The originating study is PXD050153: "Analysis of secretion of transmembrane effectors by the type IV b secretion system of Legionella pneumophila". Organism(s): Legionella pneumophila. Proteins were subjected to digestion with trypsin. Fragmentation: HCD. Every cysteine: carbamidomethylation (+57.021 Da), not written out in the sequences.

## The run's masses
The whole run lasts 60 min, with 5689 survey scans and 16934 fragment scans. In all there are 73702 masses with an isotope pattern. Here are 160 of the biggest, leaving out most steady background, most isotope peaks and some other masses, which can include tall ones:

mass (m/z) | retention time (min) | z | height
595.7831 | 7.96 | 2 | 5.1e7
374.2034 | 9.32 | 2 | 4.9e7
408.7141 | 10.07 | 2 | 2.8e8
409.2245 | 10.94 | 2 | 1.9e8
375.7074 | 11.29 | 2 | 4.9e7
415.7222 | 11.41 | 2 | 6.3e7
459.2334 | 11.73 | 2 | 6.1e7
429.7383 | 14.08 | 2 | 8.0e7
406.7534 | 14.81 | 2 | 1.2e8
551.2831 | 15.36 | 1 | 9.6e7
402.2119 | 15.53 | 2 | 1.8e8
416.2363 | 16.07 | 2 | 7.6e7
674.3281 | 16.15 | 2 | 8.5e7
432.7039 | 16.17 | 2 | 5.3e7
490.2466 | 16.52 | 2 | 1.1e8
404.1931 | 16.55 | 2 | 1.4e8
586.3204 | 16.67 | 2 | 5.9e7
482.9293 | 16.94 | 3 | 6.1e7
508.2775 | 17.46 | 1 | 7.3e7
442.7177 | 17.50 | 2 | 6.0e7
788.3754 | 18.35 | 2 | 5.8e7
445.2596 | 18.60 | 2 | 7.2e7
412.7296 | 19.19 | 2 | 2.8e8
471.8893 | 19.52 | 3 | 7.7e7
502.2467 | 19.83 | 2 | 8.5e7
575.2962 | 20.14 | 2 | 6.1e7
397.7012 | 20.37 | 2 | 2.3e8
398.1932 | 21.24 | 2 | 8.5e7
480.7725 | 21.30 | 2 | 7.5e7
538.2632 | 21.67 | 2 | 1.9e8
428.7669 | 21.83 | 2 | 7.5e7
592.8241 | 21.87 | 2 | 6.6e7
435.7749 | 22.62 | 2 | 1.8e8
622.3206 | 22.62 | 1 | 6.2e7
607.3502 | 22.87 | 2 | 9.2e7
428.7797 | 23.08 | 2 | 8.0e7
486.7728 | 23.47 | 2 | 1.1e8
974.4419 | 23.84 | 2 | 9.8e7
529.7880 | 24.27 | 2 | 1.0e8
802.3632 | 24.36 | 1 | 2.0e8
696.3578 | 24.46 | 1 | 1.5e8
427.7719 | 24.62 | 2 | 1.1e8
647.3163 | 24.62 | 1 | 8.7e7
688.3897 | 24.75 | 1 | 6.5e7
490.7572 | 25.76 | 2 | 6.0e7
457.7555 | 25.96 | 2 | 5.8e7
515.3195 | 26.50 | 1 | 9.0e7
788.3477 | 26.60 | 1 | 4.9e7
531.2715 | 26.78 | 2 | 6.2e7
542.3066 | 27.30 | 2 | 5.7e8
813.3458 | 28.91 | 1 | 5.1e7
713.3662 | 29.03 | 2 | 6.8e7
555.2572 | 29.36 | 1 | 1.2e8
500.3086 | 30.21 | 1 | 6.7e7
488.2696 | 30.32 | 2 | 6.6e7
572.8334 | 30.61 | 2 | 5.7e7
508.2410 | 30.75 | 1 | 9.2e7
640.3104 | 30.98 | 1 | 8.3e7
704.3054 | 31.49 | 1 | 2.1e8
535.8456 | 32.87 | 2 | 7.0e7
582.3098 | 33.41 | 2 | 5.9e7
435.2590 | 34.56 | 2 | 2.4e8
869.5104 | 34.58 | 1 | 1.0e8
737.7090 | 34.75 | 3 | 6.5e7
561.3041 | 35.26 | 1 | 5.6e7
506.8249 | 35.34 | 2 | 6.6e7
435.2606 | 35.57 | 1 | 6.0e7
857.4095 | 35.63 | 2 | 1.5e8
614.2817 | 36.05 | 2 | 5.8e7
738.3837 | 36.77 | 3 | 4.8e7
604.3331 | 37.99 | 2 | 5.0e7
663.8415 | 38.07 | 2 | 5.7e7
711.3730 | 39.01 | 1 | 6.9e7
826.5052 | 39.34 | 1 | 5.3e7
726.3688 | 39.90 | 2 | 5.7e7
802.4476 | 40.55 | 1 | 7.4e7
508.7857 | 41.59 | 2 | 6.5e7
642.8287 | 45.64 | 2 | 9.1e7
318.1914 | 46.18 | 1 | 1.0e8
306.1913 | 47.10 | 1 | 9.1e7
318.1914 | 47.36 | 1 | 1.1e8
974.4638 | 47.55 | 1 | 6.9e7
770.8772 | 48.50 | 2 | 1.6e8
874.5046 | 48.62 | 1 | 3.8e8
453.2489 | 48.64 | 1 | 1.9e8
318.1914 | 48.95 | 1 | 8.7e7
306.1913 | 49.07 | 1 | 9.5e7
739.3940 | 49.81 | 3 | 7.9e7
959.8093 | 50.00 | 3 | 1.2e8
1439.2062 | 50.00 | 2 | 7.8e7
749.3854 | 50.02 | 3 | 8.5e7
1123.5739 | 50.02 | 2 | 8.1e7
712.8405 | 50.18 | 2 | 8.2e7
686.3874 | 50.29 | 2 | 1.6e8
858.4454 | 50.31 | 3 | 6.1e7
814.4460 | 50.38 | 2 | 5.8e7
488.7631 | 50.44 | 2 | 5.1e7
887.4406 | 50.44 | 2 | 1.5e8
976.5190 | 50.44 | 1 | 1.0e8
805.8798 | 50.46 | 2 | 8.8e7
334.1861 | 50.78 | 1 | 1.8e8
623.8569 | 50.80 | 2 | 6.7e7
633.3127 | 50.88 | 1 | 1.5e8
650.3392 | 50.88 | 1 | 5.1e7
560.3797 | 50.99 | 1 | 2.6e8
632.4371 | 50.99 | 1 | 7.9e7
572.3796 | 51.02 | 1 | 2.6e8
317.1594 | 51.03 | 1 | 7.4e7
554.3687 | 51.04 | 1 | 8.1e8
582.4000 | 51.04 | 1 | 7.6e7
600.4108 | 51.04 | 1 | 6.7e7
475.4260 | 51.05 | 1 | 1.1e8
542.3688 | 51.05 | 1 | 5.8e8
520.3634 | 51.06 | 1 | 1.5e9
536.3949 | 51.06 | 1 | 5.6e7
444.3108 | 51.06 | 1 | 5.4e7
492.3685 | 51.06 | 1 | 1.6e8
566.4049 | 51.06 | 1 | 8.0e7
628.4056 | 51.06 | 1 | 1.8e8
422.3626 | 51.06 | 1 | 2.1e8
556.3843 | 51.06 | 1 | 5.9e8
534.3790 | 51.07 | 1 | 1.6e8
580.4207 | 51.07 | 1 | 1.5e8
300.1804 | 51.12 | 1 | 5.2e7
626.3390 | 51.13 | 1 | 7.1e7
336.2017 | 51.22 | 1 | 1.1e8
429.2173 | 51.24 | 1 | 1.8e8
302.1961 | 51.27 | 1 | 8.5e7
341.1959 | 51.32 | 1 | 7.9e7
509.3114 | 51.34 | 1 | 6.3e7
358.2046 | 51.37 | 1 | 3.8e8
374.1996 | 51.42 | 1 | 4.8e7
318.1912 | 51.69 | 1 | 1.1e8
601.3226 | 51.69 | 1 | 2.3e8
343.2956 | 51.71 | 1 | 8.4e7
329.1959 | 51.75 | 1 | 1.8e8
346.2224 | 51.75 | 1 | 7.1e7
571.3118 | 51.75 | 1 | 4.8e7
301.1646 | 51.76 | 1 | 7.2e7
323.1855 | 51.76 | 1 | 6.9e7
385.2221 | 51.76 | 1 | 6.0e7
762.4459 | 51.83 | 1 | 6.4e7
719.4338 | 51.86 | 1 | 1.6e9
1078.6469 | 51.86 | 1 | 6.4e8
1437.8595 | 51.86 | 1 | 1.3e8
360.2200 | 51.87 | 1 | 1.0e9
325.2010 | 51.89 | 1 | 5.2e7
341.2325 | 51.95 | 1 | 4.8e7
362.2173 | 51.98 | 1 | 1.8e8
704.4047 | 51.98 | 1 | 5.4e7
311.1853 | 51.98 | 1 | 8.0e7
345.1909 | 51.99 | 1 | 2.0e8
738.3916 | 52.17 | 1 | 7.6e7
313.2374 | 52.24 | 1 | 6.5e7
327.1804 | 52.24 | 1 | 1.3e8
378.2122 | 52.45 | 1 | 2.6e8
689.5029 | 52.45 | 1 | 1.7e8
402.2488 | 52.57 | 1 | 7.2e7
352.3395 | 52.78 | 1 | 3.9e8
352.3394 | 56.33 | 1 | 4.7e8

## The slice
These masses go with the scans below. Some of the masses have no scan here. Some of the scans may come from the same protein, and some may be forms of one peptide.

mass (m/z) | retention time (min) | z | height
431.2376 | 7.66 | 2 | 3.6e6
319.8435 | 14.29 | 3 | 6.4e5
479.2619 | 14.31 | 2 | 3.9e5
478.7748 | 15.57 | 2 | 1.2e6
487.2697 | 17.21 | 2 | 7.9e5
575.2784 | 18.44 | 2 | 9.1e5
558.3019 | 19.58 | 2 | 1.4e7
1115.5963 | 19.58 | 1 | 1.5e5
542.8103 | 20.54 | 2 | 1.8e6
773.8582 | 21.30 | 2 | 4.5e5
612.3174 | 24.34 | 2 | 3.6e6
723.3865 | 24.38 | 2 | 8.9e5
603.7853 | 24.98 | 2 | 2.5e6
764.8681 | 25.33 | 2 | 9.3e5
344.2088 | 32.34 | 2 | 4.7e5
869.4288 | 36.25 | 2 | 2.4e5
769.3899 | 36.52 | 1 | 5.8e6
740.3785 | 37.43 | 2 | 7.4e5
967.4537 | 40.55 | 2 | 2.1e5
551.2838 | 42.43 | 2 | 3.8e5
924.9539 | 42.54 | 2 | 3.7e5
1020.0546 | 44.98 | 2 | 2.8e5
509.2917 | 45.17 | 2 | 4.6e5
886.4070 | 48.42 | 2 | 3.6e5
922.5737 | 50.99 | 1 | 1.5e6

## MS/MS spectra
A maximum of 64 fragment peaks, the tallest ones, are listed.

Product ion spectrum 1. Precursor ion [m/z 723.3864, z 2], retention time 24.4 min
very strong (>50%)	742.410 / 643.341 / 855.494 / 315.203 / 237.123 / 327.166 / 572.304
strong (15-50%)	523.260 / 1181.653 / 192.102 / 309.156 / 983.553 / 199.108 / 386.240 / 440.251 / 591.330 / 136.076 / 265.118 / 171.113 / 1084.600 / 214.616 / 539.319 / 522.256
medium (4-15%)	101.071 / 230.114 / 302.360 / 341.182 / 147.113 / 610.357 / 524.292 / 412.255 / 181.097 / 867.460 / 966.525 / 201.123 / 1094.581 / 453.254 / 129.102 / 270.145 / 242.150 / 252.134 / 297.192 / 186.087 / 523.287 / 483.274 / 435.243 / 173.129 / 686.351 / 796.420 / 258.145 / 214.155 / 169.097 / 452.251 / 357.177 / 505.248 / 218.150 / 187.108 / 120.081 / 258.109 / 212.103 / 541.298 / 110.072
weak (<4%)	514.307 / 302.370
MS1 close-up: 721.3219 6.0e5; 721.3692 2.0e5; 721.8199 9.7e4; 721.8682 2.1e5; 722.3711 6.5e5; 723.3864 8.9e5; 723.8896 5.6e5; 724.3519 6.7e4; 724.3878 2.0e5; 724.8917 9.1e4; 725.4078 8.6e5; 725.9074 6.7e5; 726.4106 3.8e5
Sequence: YTPTQIVAGEAPAK
Reliability: near certain, 99%
Competing matches: none
Source protein: Cytochrome c-type biogenesis protein CcmE (ccmE, Q8RPN9)
Ion assignments: 147.113: y1+ +K | 218.150: y2+ +A | 315.203: y3+ +P | 386.240: y4+ +A | 572.304: y6+ +GE | 643.341: y7+ +A | 742.410: y8+ +V | 855.494: y9+ +I | 983.553: y10+ +Q | 1084.600: y11+ +T | 1181.653: y12+ +P | 591.330: y12++ | 265.118: b2+ +YT | 129.102: y1-H2O+ | 201.123: y2-NH3+ | 297.192: y3-H2O+ | 966.525: y10-NH3+ | 483.274: y10-H2O++ | 686.351: b6-H2O+ | 237.123: a2+ | 169.097: internal AP | 171.113: internal VA | 181.097: internal TP-H2O | 199.108: internal TP | 212.103: internal TQ-H2O | 214.155: internal QI-CO | 230.114: internal TQ | 242.150: internal QI | 258.109: internal AGE | 309.156: internal PTQ-H2O | 327.166: internal PTQ | 357.177: internal VAGE | 412.255: internal QIVA | 440.251: internal PTQI | 539.319: internal PTQIV | 610.357: internal PTQIVA | 101.071: Q immonium | 136.076: Y immonium

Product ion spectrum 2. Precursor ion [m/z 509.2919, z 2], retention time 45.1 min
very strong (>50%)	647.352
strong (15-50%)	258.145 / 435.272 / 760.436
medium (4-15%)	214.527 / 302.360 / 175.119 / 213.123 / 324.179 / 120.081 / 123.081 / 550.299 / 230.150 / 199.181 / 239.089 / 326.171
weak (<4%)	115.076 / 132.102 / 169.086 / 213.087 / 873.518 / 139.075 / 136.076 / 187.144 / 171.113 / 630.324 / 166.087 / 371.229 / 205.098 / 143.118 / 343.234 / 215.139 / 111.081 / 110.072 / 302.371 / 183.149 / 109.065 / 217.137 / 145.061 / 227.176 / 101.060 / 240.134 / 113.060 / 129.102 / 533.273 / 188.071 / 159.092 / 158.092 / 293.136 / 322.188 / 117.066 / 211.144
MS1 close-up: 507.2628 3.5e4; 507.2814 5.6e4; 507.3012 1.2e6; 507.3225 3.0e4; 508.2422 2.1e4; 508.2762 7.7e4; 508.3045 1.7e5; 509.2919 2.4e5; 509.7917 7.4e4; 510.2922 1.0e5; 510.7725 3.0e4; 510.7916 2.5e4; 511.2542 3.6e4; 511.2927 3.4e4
Sequence: SGILPDLFR
Reliability: near certain, 99%
Competing matches: none
Source protein: Cytochrome c-type biogenesis protein CcmE (ccmE, Q8RPN9)
Ion assignments: 175.119: y1+ +R | 322.188: y2+ +F | 435.272: y3+ +L | 550.299: y4+ +D | 647.352: y5+ +P | 324.179: y5++ | 760.436: y6+ +L | 873.518: y7+ +I | 145.061: b2+ +SG | 258.145: b3+ +I | 371.229: b4+ +L | 158.092: y1-NH3+ | 533.273: y4-NH3+ | 630.324: y5-NH3+ | 240.134: b3-H2O+ | 117.066: a2+ | 230.150: a3+ | 343.234: a4+ | 143.118: internal GI-CO | 171.113: internal GI | 183.149: internal LP-CO | 199.181: internal IL-CO | 211.144: internal LP | 213.087: internal PD | 227.176: internal IL | 326.171: internal LPD | 120.081: F immonium

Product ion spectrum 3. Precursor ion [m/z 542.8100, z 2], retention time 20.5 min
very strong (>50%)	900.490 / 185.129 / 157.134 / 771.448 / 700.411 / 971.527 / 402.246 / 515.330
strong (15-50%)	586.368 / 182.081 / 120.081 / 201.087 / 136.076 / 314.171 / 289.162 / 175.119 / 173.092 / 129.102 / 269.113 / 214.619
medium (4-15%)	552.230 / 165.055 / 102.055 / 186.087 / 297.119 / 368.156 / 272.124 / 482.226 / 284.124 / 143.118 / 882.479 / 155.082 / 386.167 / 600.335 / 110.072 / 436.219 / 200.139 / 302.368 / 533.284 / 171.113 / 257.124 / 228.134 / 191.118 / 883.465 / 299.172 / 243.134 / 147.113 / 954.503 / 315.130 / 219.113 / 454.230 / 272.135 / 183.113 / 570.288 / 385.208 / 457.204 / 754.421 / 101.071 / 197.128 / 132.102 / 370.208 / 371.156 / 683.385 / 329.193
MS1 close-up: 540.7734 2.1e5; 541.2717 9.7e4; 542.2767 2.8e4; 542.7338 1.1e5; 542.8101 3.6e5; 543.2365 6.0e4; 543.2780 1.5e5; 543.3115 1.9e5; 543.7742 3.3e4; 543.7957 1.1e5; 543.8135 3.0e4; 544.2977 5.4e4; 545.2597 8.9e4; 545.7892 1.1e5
Sequence: IAEANAIINR
Reliability: near certain, 99%
Competing matches: none
Source protein: Dihydroorotate dehydrogenase (quinone) (pyrD, Q5ZUH7)
Ion assignments: 175.119: y1+ +R | 289.162: y2+ +N | 402.246: y3+ +I | 515.330: y4+ +I | 586.368: y5+ +A | 700.411: y6+ +N | 771.448: y7+ +A | 900.490: y8+ +E | 971.527: y9+ +A | 185.129: b2+ +IA | 314.171: b3+ +E | 385.208: b4+ +A | 570.288: b6+ +NA | 272.135: y2-NH3+ | 754.421: y7-NH3+ | 882.479: y8-H2O+ | 883.465: y8-NH3+ | 954.503: y9-NH3+ | 482.226: b5-NH3+ | 157.134: a2+ | 173.092: internal AE-CO | 186.087: internal AN | 200.139: internal IN-CO | 201.087: internal AE | 228.134: internal IN | 257.124: internal ANA | 272.124: internal AEA | 297.119: internal EAN-H2O | 299.172: internal NAI | 315.130: internal EAN | 370.208: internal ANAI | 386.167: internal AEAN | 102.055: E immonium

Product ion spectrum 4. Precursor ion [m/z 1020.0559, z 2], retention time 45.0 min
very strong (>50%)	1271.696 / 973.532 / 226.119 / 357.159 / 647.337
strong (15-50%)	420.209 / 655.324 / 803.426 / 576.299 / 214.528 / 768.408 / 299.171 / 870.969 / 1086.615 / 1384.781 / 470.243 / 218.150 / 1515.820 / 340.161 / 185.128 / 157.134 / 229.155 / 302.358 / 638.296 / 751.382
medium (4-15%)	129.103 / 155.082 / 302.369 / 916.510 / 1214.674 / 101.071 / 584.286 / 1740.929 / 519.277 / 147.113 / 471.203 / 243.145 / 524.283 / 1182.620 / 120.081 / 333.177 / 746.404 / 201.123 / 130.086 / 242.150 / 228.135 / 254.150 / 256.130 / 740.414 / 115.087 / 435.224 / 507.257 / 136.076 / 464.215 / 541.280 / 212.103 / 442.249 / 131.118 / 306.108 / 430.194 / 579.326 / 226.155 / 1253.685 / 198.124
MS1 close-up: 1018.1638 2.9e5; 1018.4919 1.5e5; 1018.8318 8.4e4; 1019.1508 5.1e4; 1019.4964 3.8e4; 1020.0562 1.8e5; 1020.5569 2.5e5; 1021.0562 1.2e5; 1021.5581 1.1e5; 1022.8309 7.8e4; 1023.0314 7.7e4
Sequence: AINPQMIGQLGLGVAGVSDAK
Reliability: near certain, 99%
Competing matches: none
Source protein: Outer membrane beta-barrel protein (JBK99_11505, A0A2S8CER9)
Ion assignments: 147.113: y1+ +K | 218.150: y2+ +A | 333.177: y3+ +D | 420.209: y4+ +S | 519.277: y5+ +V | 576.299: y6+ +G | 647.337: y7+ +A | 746.404: y8+ +V | 803.426: y9+ +G | 916.510: y10+ +L | 973.532: y11+ +G | 1086.615: y12+ +L | 1214.674: y13+ +Q | 1271.696: y14+ +G | 1384.781: y15+ +I | 1515.820: y16+ +M | 1740.929: y18+ +PQ | 870.969: y18++ | 185.128: b2+ +AI | 299.171: b3+ +N | 524.283: b5+ +PQ | 655.324: b6+ +M | 768.408: b7+ +I | 129.103: y1-H2O+ | 130.086: y1-NH3+ | 201.123: y2-NH3+ | 1253.685: y14-H2O+ | 507.257: b5-NH3+ | 638.296: b6-NH3+ | 751.382: b7-NH3+ | 157.134: a2+ | 740.414: a7+ | 198.124: internal PQ-CO | 212.103: internal NP | 226.119: internal PQ | 228.135: internal IN | 242.150: internal QL | 340.161: internal NPQ | 357.159: internal PQM | 470.243: internal PQMI | 471.203: internal NPQM | 101.071: Q immonium

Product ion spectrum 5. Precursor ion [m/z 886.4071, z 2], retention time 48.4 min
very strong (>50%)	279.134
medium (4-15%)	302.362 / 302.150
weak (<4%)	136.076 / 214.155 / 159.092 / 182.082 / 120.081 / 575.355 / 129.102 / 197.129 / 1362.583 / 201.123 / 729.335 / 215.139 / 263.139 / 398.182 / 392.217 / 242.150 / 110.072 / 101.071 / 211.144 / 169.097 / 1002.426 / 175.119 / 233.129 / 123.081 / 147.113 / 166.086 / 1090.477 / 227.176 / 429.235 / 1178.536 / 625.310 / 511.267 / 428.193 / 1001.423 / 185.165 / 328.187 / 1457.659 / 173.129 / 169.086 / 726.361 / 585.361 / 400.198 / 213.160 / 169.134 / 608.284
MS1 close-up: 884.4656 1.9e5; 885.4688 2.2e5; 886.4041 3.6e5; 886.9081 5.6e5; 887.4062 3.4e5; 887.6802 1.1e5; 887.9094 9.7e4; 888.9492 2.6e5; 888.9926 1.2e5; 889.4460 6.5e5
Sequence: none found

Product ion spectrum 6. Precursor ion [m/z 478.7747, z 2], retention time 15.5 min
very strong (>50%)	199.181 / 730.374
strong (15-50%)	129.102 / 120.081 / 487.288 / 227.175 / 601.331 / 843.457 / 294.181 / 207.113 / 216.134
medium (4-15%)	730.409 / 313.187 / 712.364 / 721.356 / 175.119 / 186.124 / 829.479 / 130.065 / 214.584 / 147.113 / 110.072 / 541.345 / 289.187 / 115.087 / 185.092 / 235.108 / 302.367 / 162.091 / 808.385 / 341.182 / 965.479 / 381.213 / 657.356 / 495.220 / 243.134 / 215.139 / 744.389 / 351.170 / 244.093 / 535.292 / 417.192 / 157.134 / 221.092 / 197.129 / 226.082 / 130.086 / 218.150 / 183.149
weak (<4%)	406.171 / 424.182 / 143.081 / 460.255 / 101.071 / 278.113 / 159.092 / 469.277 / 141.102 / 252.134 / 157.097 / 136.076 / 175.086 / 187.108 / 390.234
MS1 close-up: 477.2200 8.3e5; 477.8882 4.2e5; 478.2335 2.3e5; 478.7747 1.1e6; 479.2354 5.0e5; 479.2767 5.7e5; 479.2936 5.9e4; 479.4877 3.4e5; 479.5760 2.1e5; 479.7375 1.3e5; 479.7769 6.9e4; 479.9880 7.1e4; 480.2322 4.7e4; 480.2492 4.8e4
Sequence: LLENPTAAK
Reliability: near certain, 99%
Competing matches: none
Source protein: DNA gyrase subunit B (gyrB, A0A378K0N5)
Ion assignments: 147.113: y1+ +K | 218.150: y2+ +A | 289.187: y3+ +A | 390.234: y4+ +T | 487.288: y5+ +P | 601.331: y6+ +N | 730.374: y7+ +E | 843.457: y8+ +L | 227.175: b2+ +LL | 129.102: y1-H2O+ | 130.086: y1-NH3+ | 187.108: y4-NH3++ | 469.277: y5-H2O+ | 712.364: y7-H2O+ | 199.181: a2+ | 115.087: internal AA-CO | 143.081: internal AA | 215.139: internal LE-CO | 226.082: internal EN-H2O | 243.134: internal LE | 244.093: internal EN | 341.182: internal PTAA

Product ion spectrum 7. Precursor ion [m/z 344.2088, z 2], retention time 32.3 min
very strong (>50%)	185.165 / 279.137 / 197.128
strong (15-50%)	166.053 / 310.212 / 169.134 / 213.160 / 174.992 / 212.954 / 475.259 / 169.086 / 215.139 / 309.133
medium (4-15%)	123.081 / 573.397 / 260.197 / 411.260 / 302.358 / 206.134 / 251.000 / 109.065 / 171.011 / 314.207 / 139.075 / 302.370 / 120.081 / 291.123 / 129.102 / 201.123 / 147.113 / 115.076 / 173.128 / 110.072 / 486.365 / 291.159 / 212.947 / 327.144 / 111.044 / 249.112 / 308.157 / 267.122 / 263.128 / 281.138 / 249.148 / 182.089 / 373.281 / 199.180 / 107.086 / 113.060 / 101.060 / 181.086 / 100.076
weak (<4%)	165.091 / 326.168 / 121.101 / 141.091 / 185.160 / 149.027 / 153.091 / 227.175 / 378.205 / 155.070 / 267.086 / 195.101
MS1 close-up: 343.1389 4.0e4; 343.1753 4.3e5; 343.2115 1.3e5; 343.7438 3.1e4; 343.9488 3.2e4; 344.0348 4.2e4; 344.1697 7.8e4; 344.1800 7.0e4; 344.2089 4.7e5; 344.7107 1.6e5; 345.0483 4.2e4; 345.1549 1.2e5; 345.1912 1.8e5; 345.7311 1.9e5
Sequence: no confident match

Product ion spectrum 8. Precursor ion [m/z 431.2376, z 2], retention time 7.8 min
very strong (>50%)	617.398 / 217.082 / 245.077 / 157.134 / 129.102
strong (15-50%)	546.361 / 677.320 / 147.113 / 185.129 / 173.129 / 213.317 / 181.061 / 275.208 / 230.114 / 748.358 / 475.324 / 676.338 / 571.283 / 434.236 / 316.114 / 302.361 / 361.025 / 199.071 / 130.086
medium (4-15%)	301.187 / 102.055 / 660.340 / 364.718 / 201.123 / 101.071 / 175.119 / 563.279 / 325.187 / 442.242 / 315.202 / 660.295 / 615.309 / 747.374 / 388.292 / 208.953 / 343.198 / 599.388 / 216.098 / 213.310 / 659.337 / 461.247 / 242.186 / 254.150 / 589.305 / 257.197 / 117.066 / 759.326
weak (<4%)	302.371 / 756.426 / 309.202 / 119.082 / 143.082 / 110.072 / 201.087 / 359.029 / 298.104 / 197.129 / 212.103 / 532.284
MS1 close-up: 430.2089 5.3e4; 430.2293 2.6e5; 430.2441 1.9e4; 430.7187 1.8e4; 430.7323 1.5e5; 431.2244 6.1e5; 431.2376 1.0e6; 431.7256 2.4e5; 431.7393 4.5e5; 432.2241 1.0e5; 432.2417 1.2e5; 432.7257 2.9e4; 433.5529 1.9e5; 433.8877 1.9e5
Sequence: DEAASIKK
Reliability: near certain, 99%
Competing matches: none
Source protein: Large ribosomal subunit protein bL12 (rplL, Q5ZYQ1)
Ion assignments: 147.113: y1+ +K | 275.208: y2+ +K | 388.292: y3+ +I | 475.324: y4+ +S | 546.361: y5+ +A | 617.398: y6+ +A | 309.202: y6++ | 245.077: b2+ +DE | 316.114: b3+ +A | 129.102: y1-H2O+ | 130.086: y1-NH3+ | 257.197: y2-H2O+ | 599.388: y6-H2O+ | 364.718: y7-H2O++ | 298.104: b3-H2O+ | 217.082: a2+ | 143.082: internal AA | 173.129: internal SI-CO | 201.087: internal EA | 201.123: internal SI | 212.103: internal AAS-H2O | 230.114: internal AAS | 242.186: internal IK | 343.198: internal AASI | 102.055: E immonium

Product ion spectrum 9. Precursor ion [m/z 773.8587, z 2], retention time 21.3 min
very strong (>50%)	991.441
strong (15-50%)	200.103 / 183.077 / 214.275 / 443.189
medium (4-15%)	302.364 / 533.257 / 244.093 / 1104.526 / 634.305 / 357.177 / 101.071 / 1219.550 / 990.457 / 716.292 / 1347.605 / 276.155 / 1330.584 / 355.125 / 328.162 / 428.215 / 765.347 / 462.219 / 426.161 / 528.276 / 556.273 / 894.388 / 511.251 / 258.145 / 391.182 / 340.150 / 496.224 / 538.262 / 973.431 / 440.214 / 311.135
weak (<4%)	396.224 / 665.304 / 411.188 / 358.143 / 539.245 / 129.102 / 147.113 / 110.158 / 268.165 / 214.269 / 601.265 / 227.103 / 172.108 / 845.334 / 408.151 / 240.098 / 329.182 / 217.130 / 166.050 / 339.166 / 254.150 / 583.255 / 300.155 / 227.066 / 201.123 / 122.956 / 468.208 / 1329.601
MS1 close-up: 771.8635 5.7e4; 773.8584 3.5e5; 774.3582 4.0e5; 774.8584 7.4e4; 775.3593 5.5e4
Sequence: not identified

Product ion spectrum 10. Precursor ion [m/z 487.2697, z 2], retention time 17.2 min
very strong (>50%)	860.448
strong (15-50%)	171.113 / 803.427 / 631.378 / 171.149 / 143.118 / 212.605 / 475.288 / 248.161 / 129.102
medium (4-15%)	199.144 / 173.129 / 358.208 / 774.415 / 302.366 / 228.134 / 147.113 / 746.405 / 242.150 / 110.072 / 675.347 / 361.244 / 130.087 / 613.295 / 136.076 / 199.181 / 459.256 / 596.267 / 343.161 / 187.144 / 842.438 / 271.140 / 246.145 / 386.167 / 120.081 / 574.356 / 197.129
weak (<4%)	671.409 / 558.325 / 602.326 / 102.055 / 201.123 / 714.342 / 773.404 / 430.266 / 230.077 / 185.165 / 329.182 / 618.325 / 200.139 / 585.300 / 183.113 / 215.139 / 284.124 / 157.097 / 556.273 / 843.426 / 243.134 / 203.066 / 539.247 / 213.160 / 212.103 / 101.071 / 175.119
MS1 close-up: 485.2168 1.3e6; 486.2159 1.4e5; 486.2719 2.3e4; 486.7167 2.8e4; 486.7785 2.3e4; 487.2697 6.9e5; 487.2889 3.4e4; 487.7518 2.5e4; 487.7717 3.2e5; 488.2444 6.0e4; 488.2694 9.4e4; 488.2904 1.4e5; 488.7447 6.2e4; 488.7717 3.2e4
Sequence: LGGDGVNITK
Reliability: near certain, 99%
Competing matches: none
Source protein: Outer membrane beta-barrel protein (JBK99_11505, A0A2S8CER9)
Ion assignments: 147.113: y1+ +K | 248.161: y2+ +T | 361.244: y3+ +I | 475.288: y4+ +N | 574.356: y5+ +V | 631.378: y6+ +G | 746.405: y7+ +D | 803.427: y8+ +G | 860.448: y9+ +G | 171.113: b2+ +LG | 228.134: b3+ +G | 343.161: b4+ +D | 613.295: b7+ +GVN | 129.102: y1-H2O+ | 130.087: y1-NH3+ | 842.438: y9-H2O+ | 843.426: y9-NH3+ | 596.267: b7-NH3+ | 143.118: a2+ | 200.139: a3+ | 585.300: a7+ | 157.097: internal GV | 187.144: internal IT-CO | 197.129: internal IT-H2O | 215.139: internal IT | 230.077: internal GGD | 271.140: internal GVN | 329.182: internal NIT | 386.167: internal DGVN

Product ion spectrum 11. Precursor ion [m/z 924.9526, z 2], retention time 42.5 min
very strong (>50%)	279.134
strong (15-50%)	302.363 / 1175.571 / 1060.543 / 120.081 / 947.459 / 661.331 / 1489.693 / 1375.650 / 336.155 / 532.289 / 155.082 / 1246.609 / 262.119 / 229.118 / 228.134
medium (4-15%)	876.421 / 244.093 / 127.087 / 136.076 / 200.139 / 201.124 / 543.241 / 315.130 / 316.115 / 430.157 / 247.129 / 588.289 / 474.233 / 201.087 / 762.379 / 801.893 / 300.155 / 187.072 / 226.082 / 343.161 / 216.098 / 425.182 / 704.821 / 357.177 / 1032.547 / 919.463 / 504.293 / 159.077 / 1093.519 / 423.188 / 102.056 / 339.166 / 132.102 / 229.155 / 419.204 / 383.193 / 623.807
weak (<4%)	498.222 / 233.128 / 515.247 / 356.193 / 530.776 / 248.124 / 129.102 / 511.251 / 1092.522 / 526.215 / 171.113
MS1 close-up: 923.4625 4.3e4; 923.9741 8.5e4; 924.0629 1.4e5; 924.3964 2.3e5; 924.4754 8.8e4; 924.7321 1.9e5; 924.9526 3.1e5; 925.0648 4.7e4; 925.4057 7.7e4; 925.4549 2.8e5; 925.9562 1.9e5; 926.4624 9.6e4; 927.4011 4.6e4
Sequence: RDFIETNALDAENIDI
Reliability: near certain, 99%
Competing matches: none
Source protein: DNA gyrase subunit B (gyrB, A0A378K0N5)
Ion assignments: 132.102: y1+ +I | 247.129: y2+ +D | 419.204: b3+ +RDF | 532.289: b4+ +I | 661.331: b5+ +E | 762.379: b6+ +T | 876.421: b7+ +N | 947.459: b8+ +A | 474.233: b8++ | 1060.543: b9+ +L | 530.776: b9++ | 1175.571: b10+ +D | 588.289: b10++ | 1246.609: b11+ +A | 623.807: b11++ | 1375.650: b12+ +E | 1489.693: b13+ +N | 801.893: b14++ +I | 229.118: y2-H2O+ | 504.293: a4+ | 919.463: a8+ | 1032.547: a9+ | 159.077: internal DA-CO | 187.072: internal DA | 200.139: internal NI-CO | 201.087: internal AE | 216.098: internal TN | 226.082: internal EN-H2O | 228.134: internal NI | 244.093: internal EN | 300.155: internal ALD | 315.130: internal AEN | 316.115: internal DAE | 339.166: internal ENI-H2O | 343.161: internal NID | 357.177: internal ENI | 430.157: internal DAEN | 102.056: E immonium | 120.081: F immonium

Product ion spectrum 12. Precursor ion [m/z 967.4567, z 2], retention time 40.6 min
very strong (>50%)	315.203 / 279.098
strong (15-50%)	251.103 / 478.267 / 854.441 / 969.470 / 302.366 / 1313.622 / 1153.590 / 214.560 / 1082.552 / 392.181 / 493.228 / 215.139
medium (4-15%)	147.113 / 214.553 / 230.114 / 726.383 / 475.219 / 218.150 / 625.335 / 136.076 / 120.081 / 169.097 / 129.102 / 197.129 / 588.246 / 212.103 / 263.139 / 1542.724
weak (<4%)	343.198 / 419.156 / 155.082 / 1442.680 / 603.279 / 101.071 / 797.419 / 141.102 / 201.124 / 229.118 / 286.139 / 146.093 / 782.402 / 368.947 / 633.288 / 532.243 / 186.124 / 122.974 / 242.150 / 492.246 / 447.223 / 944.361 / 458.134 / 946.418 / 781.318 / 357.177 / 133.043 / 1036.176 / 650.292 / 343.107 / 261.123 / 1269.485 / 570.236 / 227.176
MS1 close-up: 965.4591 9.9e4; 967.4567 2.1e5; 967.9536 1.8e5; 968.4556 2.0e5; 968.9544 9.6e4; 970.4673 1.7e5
Sequence: DYLTQCALDGATFYPAK
Reliability: near certain, 99%
Competing matches: none
Source protein: DNA gyrase subunit B (gyrB, A0A378K0N5)
Ion assignments: 147.113: y1+ +K | 218.150: y2+ +A | 315.203: y3+ +P | 478.267: y4+ +Y | 625.335: y5+ +F | 726.383: y6+ +T | 797.419: y7+ +A | 854.441: y8+ +G | 969.470: y9+ +D | 1082.552: y10+ +L | 1153.590: y11+ +A | 1313.622: y12+ +C | 1542.724: y14+ +TQ | 279.098: b2+ +DY | 392.181: b3+ +L | 493.228: b4+ +T | 781.318: b6+ +QC | 129.102: y1-H2O+ | 201.124: y2-NH3+ | 475.219: b4-H2O+ | 603.279: b5-H2O+ | 251.103: a2+ | 141.102: internal PA-CO | 169.097: internal PA | 197.129: internal LT-H2O | 212.103: internal TQ-H2O | 215.139: internal LT | 229.118: internal LD | 230.114: internal TQ | 261.123: internal YP | 286.139: internal LDG | 343.198: internal LTQ | 357.177: internal ALDG | 101.071: Q immonium | 120.081: F immonium | 133.043: C(cam) immonium | 136.076: Y immonium

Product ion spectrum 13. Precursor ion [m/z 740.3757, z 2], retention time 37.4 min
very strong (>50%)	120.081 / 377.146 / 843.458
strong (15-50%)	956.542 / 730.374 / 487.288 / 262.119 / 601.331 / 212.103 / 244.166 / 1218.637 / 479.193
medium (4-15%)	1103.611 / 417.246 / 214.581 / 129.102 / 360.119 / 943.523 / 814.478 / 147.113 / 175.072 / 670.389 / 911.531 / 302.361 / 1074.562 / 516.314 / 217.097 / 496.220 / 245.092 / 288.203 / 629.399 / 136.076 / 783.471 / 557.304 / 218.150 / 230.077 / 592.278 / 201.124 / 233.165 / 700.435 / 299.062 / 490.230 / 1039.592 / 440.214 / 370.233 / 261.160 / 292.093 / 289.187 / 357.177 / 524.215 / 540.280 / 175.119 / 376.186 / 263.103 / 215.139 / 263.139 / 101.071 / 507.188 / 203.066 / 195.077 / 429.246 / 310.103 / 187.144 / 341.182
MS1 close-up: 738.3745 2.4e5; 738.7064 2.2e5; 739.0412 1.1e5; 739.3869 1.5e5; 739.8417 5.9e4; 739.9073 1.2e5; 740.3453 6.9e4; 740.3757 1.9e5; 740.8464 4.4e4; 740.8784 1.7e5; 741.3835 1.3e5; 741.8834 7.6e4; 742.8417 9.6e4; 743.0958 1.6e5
Compared with scan 6, this peptide measures about 523.20 Da heavier. Shared peaks include that scan's y1+, y2+, y3+, y5+, y6+, y7+ and y8+.
Sequence: FNDFLLENPTAAK
Reliability: near certain, 99%
Competing matches: none
Source protein: DNA gyrase subunit B (gyrB, A0A378K0N5)
Ion assignments: 147.113: y1+ +K | 218.150: y2+ +A | 289.187: y3+ +A | 487.288: y5+ +PT | 601.331: y6+ +N | 730.374: y7+ +E | 843.458: y8+ +L | 956.542: y9+ +L | 1103.611: y10+ +F | 1218.637: y11+ +D | 262.119: b2+ +FN | 377.146: b3+ +D | 524.215: b4+ +F | 129.102: y1-H2O+ | 201.124: y2-NH3+ | 357.177: y7-NH3++ | 245.092: b2-NH3+ | 360.119: b3-NH3+ | 507.188: b4-NH3+ | 496.220: a4+ | 212.103: internal NP | 230.077: internal ND | 233.165: internal FL-CO | 261.160: internal FL | 263.103: internal DF | 341.182: internal PTAA | 376.186: internal DFL | 490.230: internal NDFL | 120.081: F immonium
Probable second peptide in the scan: DSDSMENALVELR (2+, m/z 739.84): 175.119: y1+ | 203.066: b2+ | 288.203: y2+ | 417.246: y3+ | 516.314: y4+ | 629.399: y5+ | 700.435: y6+ | 814.478: y7+ | 943.523: y8+ | 1074.562: y9+

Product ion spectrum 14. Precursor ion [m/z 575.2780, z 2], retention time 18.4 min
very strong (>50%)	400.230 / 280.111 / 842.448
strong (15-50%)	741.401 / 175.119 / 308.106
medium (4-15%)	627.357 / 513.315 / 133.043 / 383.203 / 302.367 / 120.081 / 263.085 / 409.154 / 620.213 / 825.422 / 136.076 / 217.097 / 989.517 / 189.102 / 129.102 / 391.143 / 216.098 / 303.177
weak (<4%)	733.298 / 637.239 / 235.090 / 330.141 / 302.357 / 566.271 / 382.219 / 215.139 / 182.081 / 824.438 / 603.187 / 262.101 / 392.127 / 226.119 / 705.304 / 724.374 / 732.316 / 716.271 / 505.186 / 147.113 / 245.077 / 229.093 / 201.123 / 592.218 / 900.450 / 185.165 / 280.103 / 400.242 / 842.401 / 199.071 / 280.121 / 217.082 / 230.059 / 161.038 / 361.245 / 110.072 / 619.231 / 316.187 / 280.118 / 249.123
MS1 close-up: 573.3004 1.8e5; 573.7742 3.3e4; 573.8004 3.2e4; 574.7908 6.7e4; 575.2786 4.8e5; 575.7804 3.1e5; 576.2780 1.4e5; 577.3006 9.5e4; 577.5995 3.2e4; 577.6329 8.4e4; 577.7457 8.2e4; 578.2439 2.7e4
Sequence: CFTNNIPQR
Reliability: near certain, 99%
Competing matches: none
Source protein: DNA gyrase subunit B (gyrB, A0A378K0N5)
Ion assignments: 175.119: y1+ +R | 303.177: y2+ +Q | 400.230: y3+ +P | 513.315: y4+ +I | 627.357: y5+ +N | 741.401: y6+ +N | 842.448: y7+ +T | 989.517: y8+ +F | 308.106: b2+ +CF | 409.154: b3+ +T | 637.239: b5+ +NN | 382.219: y3-H2O+ | 383.203: y3-NH3+ | 724.374: y6-NH3+ | 824.438: y7-H2O+ | 825.422: y7-NH3+ | 391.143: b3-H2O+ | 505.186: b4-H2O+ | 619.231: b5-H2O+ | 620.213: b5-NH3+ | 732.316: b6-H2O+ | 733.298: b6-NH3+ | 133.043: a1+ | 280.111: a2+ | 566.271: precursor-H2O++ | 216.098: internal TN | 226.119: internal PQ | 229.093: internal NN | 249.123: internal FT | 330.141: internal TNN | 120.081: F immonium

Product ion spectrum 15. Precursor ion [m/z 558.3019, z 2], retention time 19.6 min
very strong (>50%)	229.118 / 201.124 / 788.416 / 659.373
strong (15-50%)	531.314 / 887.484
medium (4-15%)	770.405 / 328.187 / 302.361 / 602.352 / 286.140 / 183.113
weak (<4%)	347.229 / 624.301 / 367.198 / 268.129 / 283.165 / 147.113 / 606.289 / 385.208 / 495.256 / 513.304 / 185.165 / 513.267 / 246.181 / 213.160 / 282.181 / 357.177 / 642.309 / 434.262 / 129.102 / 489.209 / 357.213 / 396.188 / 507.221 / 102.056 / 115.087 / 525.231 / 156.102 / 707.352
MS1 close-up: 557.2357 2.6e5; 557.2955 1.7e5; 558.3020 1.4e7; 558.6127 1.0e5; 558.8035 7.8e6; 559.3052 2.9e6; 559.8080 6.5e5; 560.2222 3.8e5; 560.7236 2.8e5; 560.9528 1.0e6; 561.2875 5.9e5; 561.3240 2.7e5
Sequence: DLVEGAPSTVK
Reliability: near certain, 99%
Competing matches: none
Source protein: Large ribosomal subunit protein bL12 (rplL, Q5ZYQ1)
Ion assignments: 147.113: y1+ +K | 246.181: y2+ +V | 347.229: y3+ +T | 434.262: y4+ +S | 531.314: y5+ +P | 602.352: y6+ +A | 659.373: y7+ +G | 788.416: y8+ +E | 887.484: y9+ +V | 229.118: b2+ +DL | 328.187: b3+ +V | 129.102: y1-H2O+ | 513.304: y5-H2O+ | 770.405: y8-H2O+ | 201.124: a2+ | 185.165: internal LV-CO | 213.160: internal LV | 268.129: internal VEG-H2O | 286.140: internal VEG | 357.177: internal VEGA | 385.208: internal PSTV | 102.056: E immonium

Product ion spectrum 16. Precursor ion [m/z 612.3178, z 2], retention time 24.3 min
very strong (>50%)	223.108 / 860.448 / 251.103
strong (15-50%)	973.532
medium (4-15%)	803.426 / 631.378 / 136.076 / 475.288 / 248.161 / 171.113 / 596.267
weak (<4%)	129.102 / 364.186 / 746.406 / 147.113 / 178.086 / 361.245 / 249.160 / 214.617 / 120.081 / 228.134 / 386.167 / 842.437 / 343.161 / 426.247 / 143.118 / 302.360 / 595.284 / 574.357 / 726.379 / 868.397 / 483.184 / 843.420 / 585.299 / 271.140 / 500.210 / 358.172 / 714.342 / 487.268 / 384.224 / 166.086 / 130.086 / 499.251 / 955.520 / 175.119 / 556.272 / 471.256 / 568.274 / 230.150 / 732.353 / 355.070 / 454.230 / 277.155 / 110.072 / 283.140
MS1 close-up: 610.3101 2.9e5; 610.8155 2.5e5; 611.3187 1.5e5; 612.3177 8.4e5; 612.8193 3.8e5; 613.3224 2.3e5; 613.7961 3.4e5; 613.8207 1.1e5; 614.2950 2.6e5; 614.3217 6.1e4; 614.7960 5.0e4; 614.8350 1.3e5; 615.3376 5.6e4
Against scan 10, this peptide measures about 250.10 Da heavier. Recurring here: that scan's y2+, y3+, y4+, y5+, y6+, y7+, y8+ and y9+.
Sequence: SYLGGDGVNITK
Reliability: near certain, 99%
Competing matches: none
Source protein: Outer membrane beta-barrel protein (JBK99_11505, A0A2S8CER9)
Ion assignments: 147.113: y1+ +K | 248.161: y2+ +T | 361.245: y3+ +I | 475.288: y4+ +N | 574.357: y5+ +V | 631.378: y6+ +G | 746.406: y7+ +D | 803.426: y8+ +G | 860.448: y9+ +G | 973.532: y10+ +L | 487.268: y10++ | 251.103: b2+ +SY | 364.186: b3+ +L | 129.102: y1-H2O+ | 130.086: y1-NH3+ | 230.150: y2-H2O+ | 842.437: y9-H2O+ | 843.420: y9-NH3+ | 955.520: y10-H2O+ | 223.108: a2+ | 143.118: internal LG-CO | 171.113: internal LG | 228.134: internal NI | 249.160: internal YL-CO | 271.140: internal GVN | 277.155: internal YL | 343.161: internal LGGD | 384.224: internal GVNI | 386.167: internal DGVN | 136.076: Y immonium

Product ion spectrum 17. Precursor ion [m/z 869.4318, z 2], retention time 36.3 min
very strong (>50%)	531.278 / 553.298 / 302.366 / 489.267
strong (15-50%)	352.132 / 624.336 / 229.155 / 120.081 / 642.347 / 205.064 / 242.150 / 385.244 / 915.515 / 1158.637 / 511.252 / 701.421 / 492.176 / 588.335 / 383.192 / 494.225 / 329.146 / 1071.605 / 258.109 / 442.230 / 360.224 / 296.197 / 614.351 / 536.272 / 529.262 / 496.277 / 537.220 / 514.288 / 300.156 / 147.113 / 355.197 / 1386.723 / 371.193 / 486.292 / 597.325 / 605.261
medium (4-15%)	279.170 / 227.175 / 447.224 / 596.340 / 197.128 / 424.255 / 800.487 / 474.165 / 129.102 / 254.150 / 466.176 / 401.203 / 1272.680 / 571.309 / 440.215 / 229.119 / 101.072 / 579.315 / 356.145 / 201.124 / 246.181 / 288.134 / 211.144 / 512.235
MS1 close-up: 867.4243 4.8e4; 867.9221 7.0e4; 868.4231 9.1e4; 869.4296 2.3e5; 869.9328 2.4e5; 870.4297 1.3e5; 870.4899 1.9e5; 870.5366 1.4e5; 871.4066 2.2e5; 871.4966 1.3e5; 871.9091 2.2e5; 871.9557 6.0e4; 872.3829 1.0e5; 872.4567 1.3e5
Sequence: M[+15.9949]GFNNSGVDVLVENVK
Reliability: near certain, 99%
Competing matches: none
Source protein: Dihydroorotate dehydrogenase (quinone) (pyrD, Q5ZUH7)
Ion assignments: 147.113: y1+ +K | 246.181: y2+ +V | 360.224: y3+ +N | 489.267: y4+ +E | 588.335: y5+ +V | 701.421: y6+ +L | 800.487: y7+ +V | 915.515: y8+ +D | 1071.605: y10+ +GV | 1158.637: y11+ +S | 1272.680: y12+ +N | 1386.723: y13+ +N | 205.064: b2+ +M[+15.9949]G | 352.132: b3+ +F | 466.176: b4+ +N | 129.102: y1-H2O+ | 229.155: y2-NH3+ | 571.309: y5-NH3+ | 288.134: b3-CH4SO+ | 371.193: internal GVDV | 442.230: internal VENV | 120.081: F immonium

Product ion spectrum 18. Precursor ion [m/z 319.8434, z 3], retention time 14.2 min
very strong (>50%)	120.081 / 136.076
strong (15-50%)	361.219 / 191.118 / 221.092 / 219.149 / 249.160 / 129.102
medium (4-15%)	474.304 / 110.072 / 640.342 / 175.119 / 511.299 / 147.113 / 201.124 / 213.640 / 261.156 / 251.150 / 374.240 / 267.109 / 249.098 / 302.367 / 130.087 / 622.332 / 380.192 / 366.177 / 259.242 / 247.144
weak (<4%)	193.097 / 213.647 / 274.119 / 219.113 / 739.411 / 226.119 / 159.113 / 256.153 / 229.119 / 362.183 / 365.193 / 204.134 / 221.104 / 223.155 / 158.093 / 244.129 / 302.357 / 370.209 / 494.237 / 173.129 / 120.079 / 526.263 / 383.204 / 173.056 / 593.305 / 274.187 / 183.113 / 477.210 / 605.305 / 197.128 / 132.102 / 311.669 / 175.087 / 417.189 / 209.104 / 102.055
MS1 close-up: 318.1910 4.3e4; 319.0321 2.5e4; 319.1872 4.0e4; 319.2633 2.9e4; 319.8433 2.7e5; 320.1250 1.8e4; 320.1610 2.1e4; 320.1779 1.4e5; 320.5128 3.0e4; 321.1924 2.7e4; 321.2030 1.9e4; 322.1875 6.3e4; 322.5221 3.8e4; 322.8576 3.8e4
Sequence: AFVEHLNK
Reliability: near certain, 99%
Competing matches: none
Source protein: DNA gyrase subunit B (gyrB, A0A378K0N5)
Ion assignments: 147.113: y1+ +K | 261.156: y2+ +N | 374.240: y3+ +L | 511.299: y4+ +H | 256.153: y4++ | 640.342: y5+ +E | 739.411: y6+ +V | 370.209: y6++ | 247.144: y6+++ | 219.113: b2+ +AF | 129.102: y1-H2O+ | 130.087: y1-NH3+ | 244.129: y2-NH3+ | 622.332: y5-H2O+ | 311.669: y5-H2O++ | 191.118: a2+ | 201.124: internal VE-CO | 223.155: internal HL-CO | 229.119: internal VE | 249.098: internal EH-H2O | 251.150: internal HL | 267.109: internal EH | 362.183: internal EHL-H2O | 365.193: internal HLN | 366.177: internal VEH | 380.192: internal EHL | 494.237: internal EHLN | 102.055: E immonium | 110.072: H immonium | 120.081: F immonium

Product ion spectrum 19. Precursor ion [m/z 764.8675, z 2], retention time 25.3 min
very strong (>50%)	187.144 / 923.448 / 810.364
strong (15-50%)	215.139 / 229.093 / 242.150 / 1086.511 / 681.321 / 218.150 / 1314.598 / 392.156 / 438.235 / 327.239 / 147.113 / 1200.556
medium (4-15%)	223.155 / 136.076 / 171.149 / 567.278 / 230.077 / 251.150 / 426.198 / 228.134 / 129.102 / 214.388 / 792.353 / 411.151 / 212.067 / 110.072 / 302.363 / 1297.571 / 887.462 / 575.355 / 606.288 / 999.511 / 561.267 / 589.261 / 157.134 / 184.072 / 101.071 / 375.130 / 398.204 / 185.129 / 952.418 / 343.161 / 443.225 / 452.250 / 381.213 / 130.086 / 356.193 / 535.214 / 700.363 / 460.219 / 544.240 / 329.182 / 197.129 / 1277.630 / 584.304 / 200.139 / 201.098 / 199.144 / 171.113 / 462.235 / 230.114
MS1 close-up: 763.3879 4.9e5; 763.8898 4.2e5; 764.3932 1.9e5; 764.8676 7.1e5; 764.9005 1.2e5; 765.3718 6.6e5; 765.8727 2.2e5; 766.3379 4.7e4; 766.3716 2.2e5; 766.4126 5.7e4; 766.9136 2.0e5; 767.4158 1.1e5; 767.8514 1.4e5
Sequence: TLNNYIENEGYAK
Reliability: near certain, 99%
Competing matches: none
Source protein: DNA gyrase subunit B (gyrB, A0A378K0N5)
Ion assignments: 147.113: y1+ +K | 218.150: y2+ +A | 381.213: y3+ +Y | 438.235: y4+ +G | 567.278: y5+ +E | 681.321: y6+ +N | 810.364: y7+ +E | 923.448: y8+ +I | 1086.511: y9+ +Y | 1200.556: y10+ +N | 1314.598: y11+ +N | 215.139: b2+ +TL | 329.182: b3+ +N | 443.225: b4+ +N | 606.288: b5+ +Y | 129.102: y1-H2O+ | 130.086: y1-NH3+ | 200.139: y2-H2O+ | 792.353: y7-H2O+ | 1297.571: y11-NH3+ | 197.129: b2-H2O+ | 426.198: b4-NH3+ | 589.261: b5-NH3+ | 187.144: a2+ | 201.098: internal NN-CO | 228.134: internal LN | 229.093: internal NN | 392.156: internal NNY | 136.076: Y immonium

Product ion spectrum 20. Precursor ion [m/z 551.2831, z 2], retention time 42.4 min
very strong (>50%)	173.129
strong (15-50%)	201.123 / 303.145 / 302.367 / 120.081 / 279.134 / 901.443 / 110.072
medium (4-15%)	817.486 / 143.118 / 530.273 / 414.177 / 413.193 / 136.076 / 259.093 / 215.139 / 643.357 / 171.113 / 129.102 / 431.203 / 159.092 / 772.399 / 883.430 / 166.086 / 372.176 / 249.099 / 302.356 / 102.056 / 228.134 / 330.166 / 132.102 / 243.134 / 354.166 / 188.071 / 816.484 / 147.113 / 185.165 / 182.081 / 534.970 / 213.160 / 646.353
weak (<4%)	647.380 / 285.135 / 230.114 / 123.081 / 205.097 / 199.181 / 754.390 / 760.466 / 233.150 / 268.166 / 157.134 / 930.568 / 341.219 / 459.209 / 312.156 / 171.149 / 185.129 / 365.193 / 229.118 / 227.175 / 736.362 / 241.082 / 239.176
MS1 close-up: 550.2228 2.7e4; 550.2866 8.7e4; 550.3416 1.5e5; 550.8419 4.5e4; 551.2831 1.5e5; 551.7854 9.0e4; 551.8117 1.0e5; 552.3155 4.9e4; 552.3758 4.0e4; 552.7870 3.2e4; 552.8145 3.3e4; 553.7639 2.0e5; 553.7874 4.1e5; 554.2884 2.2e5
Sequence: SLEELVQHF
Reliability: near certain, 99%
Competing matches: none
Source protein: DNA gyrase subunit B (gyrB, A0A378K0N5)
Ion assignments: 166.086: y1+ +F | 303.145: y2+ +H | 431.203: y3+ +Q | 530.273: y4+ +V | 643.357: y5+ +L | 772.399: y6+ +E | 901.443: y7+ +E | 201.123: b2+ +SL | 330.166: b3+ +E | 459.209: b4+ +E | 285.135: y2-H2O+ | 413.193: y3-H2O+ | 414.177: y3-NH3+ | 754.390: y6-H2O+ | 883.430: y7-H2O+ | 312.156: b3-H2O+ | 173.129: a2+ | 185.165: internal LV-CO | 213.160: internal LV | 215.139: internal LE-CO | 228.134: internal VQ | 241.082: internal EE-H2O | 243.134: internal LE | 259.093: internal EE | 341.219: internal LVQ | 354.166: internal LEE-H2O | 365.193: internal VQH | 372.176: internal LEE | 102.056: E immonium | 110.072: H immonium | 120.081: F immonium

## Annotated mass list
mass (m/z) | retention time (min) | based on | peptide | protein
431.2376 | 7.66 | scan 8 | DEAASIKK | rplL
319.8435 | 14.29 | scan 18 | AFVEHLNK | gyrB
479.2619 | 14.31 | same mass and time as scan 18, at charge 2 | AFVEHLNK | gyrB
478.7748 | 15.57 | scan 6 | LLENPTAAK | gyrB
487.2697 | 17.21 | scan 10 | LGGDGVNITK | Outer membrane beta-barrel protein (A0A2S8CER9)
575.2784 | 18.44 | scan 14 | CFTNNIPQR | gyrB
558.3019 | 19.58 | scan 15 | DLVEGAPSTVK | rplL
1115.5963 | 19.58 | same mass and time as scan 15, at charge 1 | DLVEGAPSTVK | rplL
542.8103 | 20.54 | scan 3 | IAEANAIINR | pyrD
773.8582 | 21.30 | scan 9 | unlabelled | -
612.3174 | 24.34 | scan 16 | SYLGGDGVNITK | Outer membrane beta-barrel protein (A0A2S8CER9)
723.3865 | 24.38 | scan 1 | YTPTQIVAGEAPAK | ccmE
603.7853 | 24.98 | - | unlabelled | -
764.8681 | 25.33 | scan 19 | TLNNYIENEGYAK | gyrB
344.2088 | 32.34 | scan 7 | unlabelled | -
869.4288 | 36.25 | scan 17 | M[+15.9949]GFNNSGVDVLVENVK | pyrD
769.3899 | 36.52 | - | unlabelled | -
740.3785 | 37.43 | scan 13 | FNDFLLENPTAAK | gyrB
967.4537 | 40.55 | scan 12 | DYLTQCALDGATFYPAK | gyrB
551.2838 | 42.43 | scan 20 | SLEELVQHF | gyrB
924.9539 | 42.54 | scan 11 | RDFIETNALDAENIDI | gyrB
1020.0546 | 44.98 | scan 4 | AINPQMIGQLGLGVAGVSDAK | Outer membrane beta-barrel protein (A0A2S8CER9)
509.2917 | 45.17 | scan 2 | SGILPDLFR | ccmE
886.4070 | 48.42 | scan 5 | unlabelled | -
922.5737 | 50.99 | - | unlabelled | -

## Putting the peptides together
- Scans 1 and 2: 2 peptides of Cytochrome c-type biogenesis protein CcmE (ccmE, Q8RPN9). These scans cover residues 38-51 and 90-98 of its 143 residues.
- Scans 3 and 17: 2 peptides of Dihydroorotate dehydrogenase (quinone) (pyrD, Q5ZUH7). These scans cover residues 97-122 of its 333 residues.
- Scans 4, 10 and 16: 3 peptides of Outer membrane beta-barrel protein (JBK99_11505, A0A2S8CER9). These scans cover residues 98-118 and 228-239 of its 260 residues.
- Scans 6, 11, 12, 13, 14, 18, 19 and 20: 8 peptides of DNA gyrase subunit B (gyrB, A0A378K0N5). These scans cover residues 225-232, 269-277, 293-305, 358-370, 555-571, 580-588 and 790-805 of its 805 residues.
- Scans 8 and 15: 2 peptides of Large ribosomal subunit protein bL12 (rplL, Q5ZYQ1). These scans cover residues 91-101 and 107-114 of its 126 residues.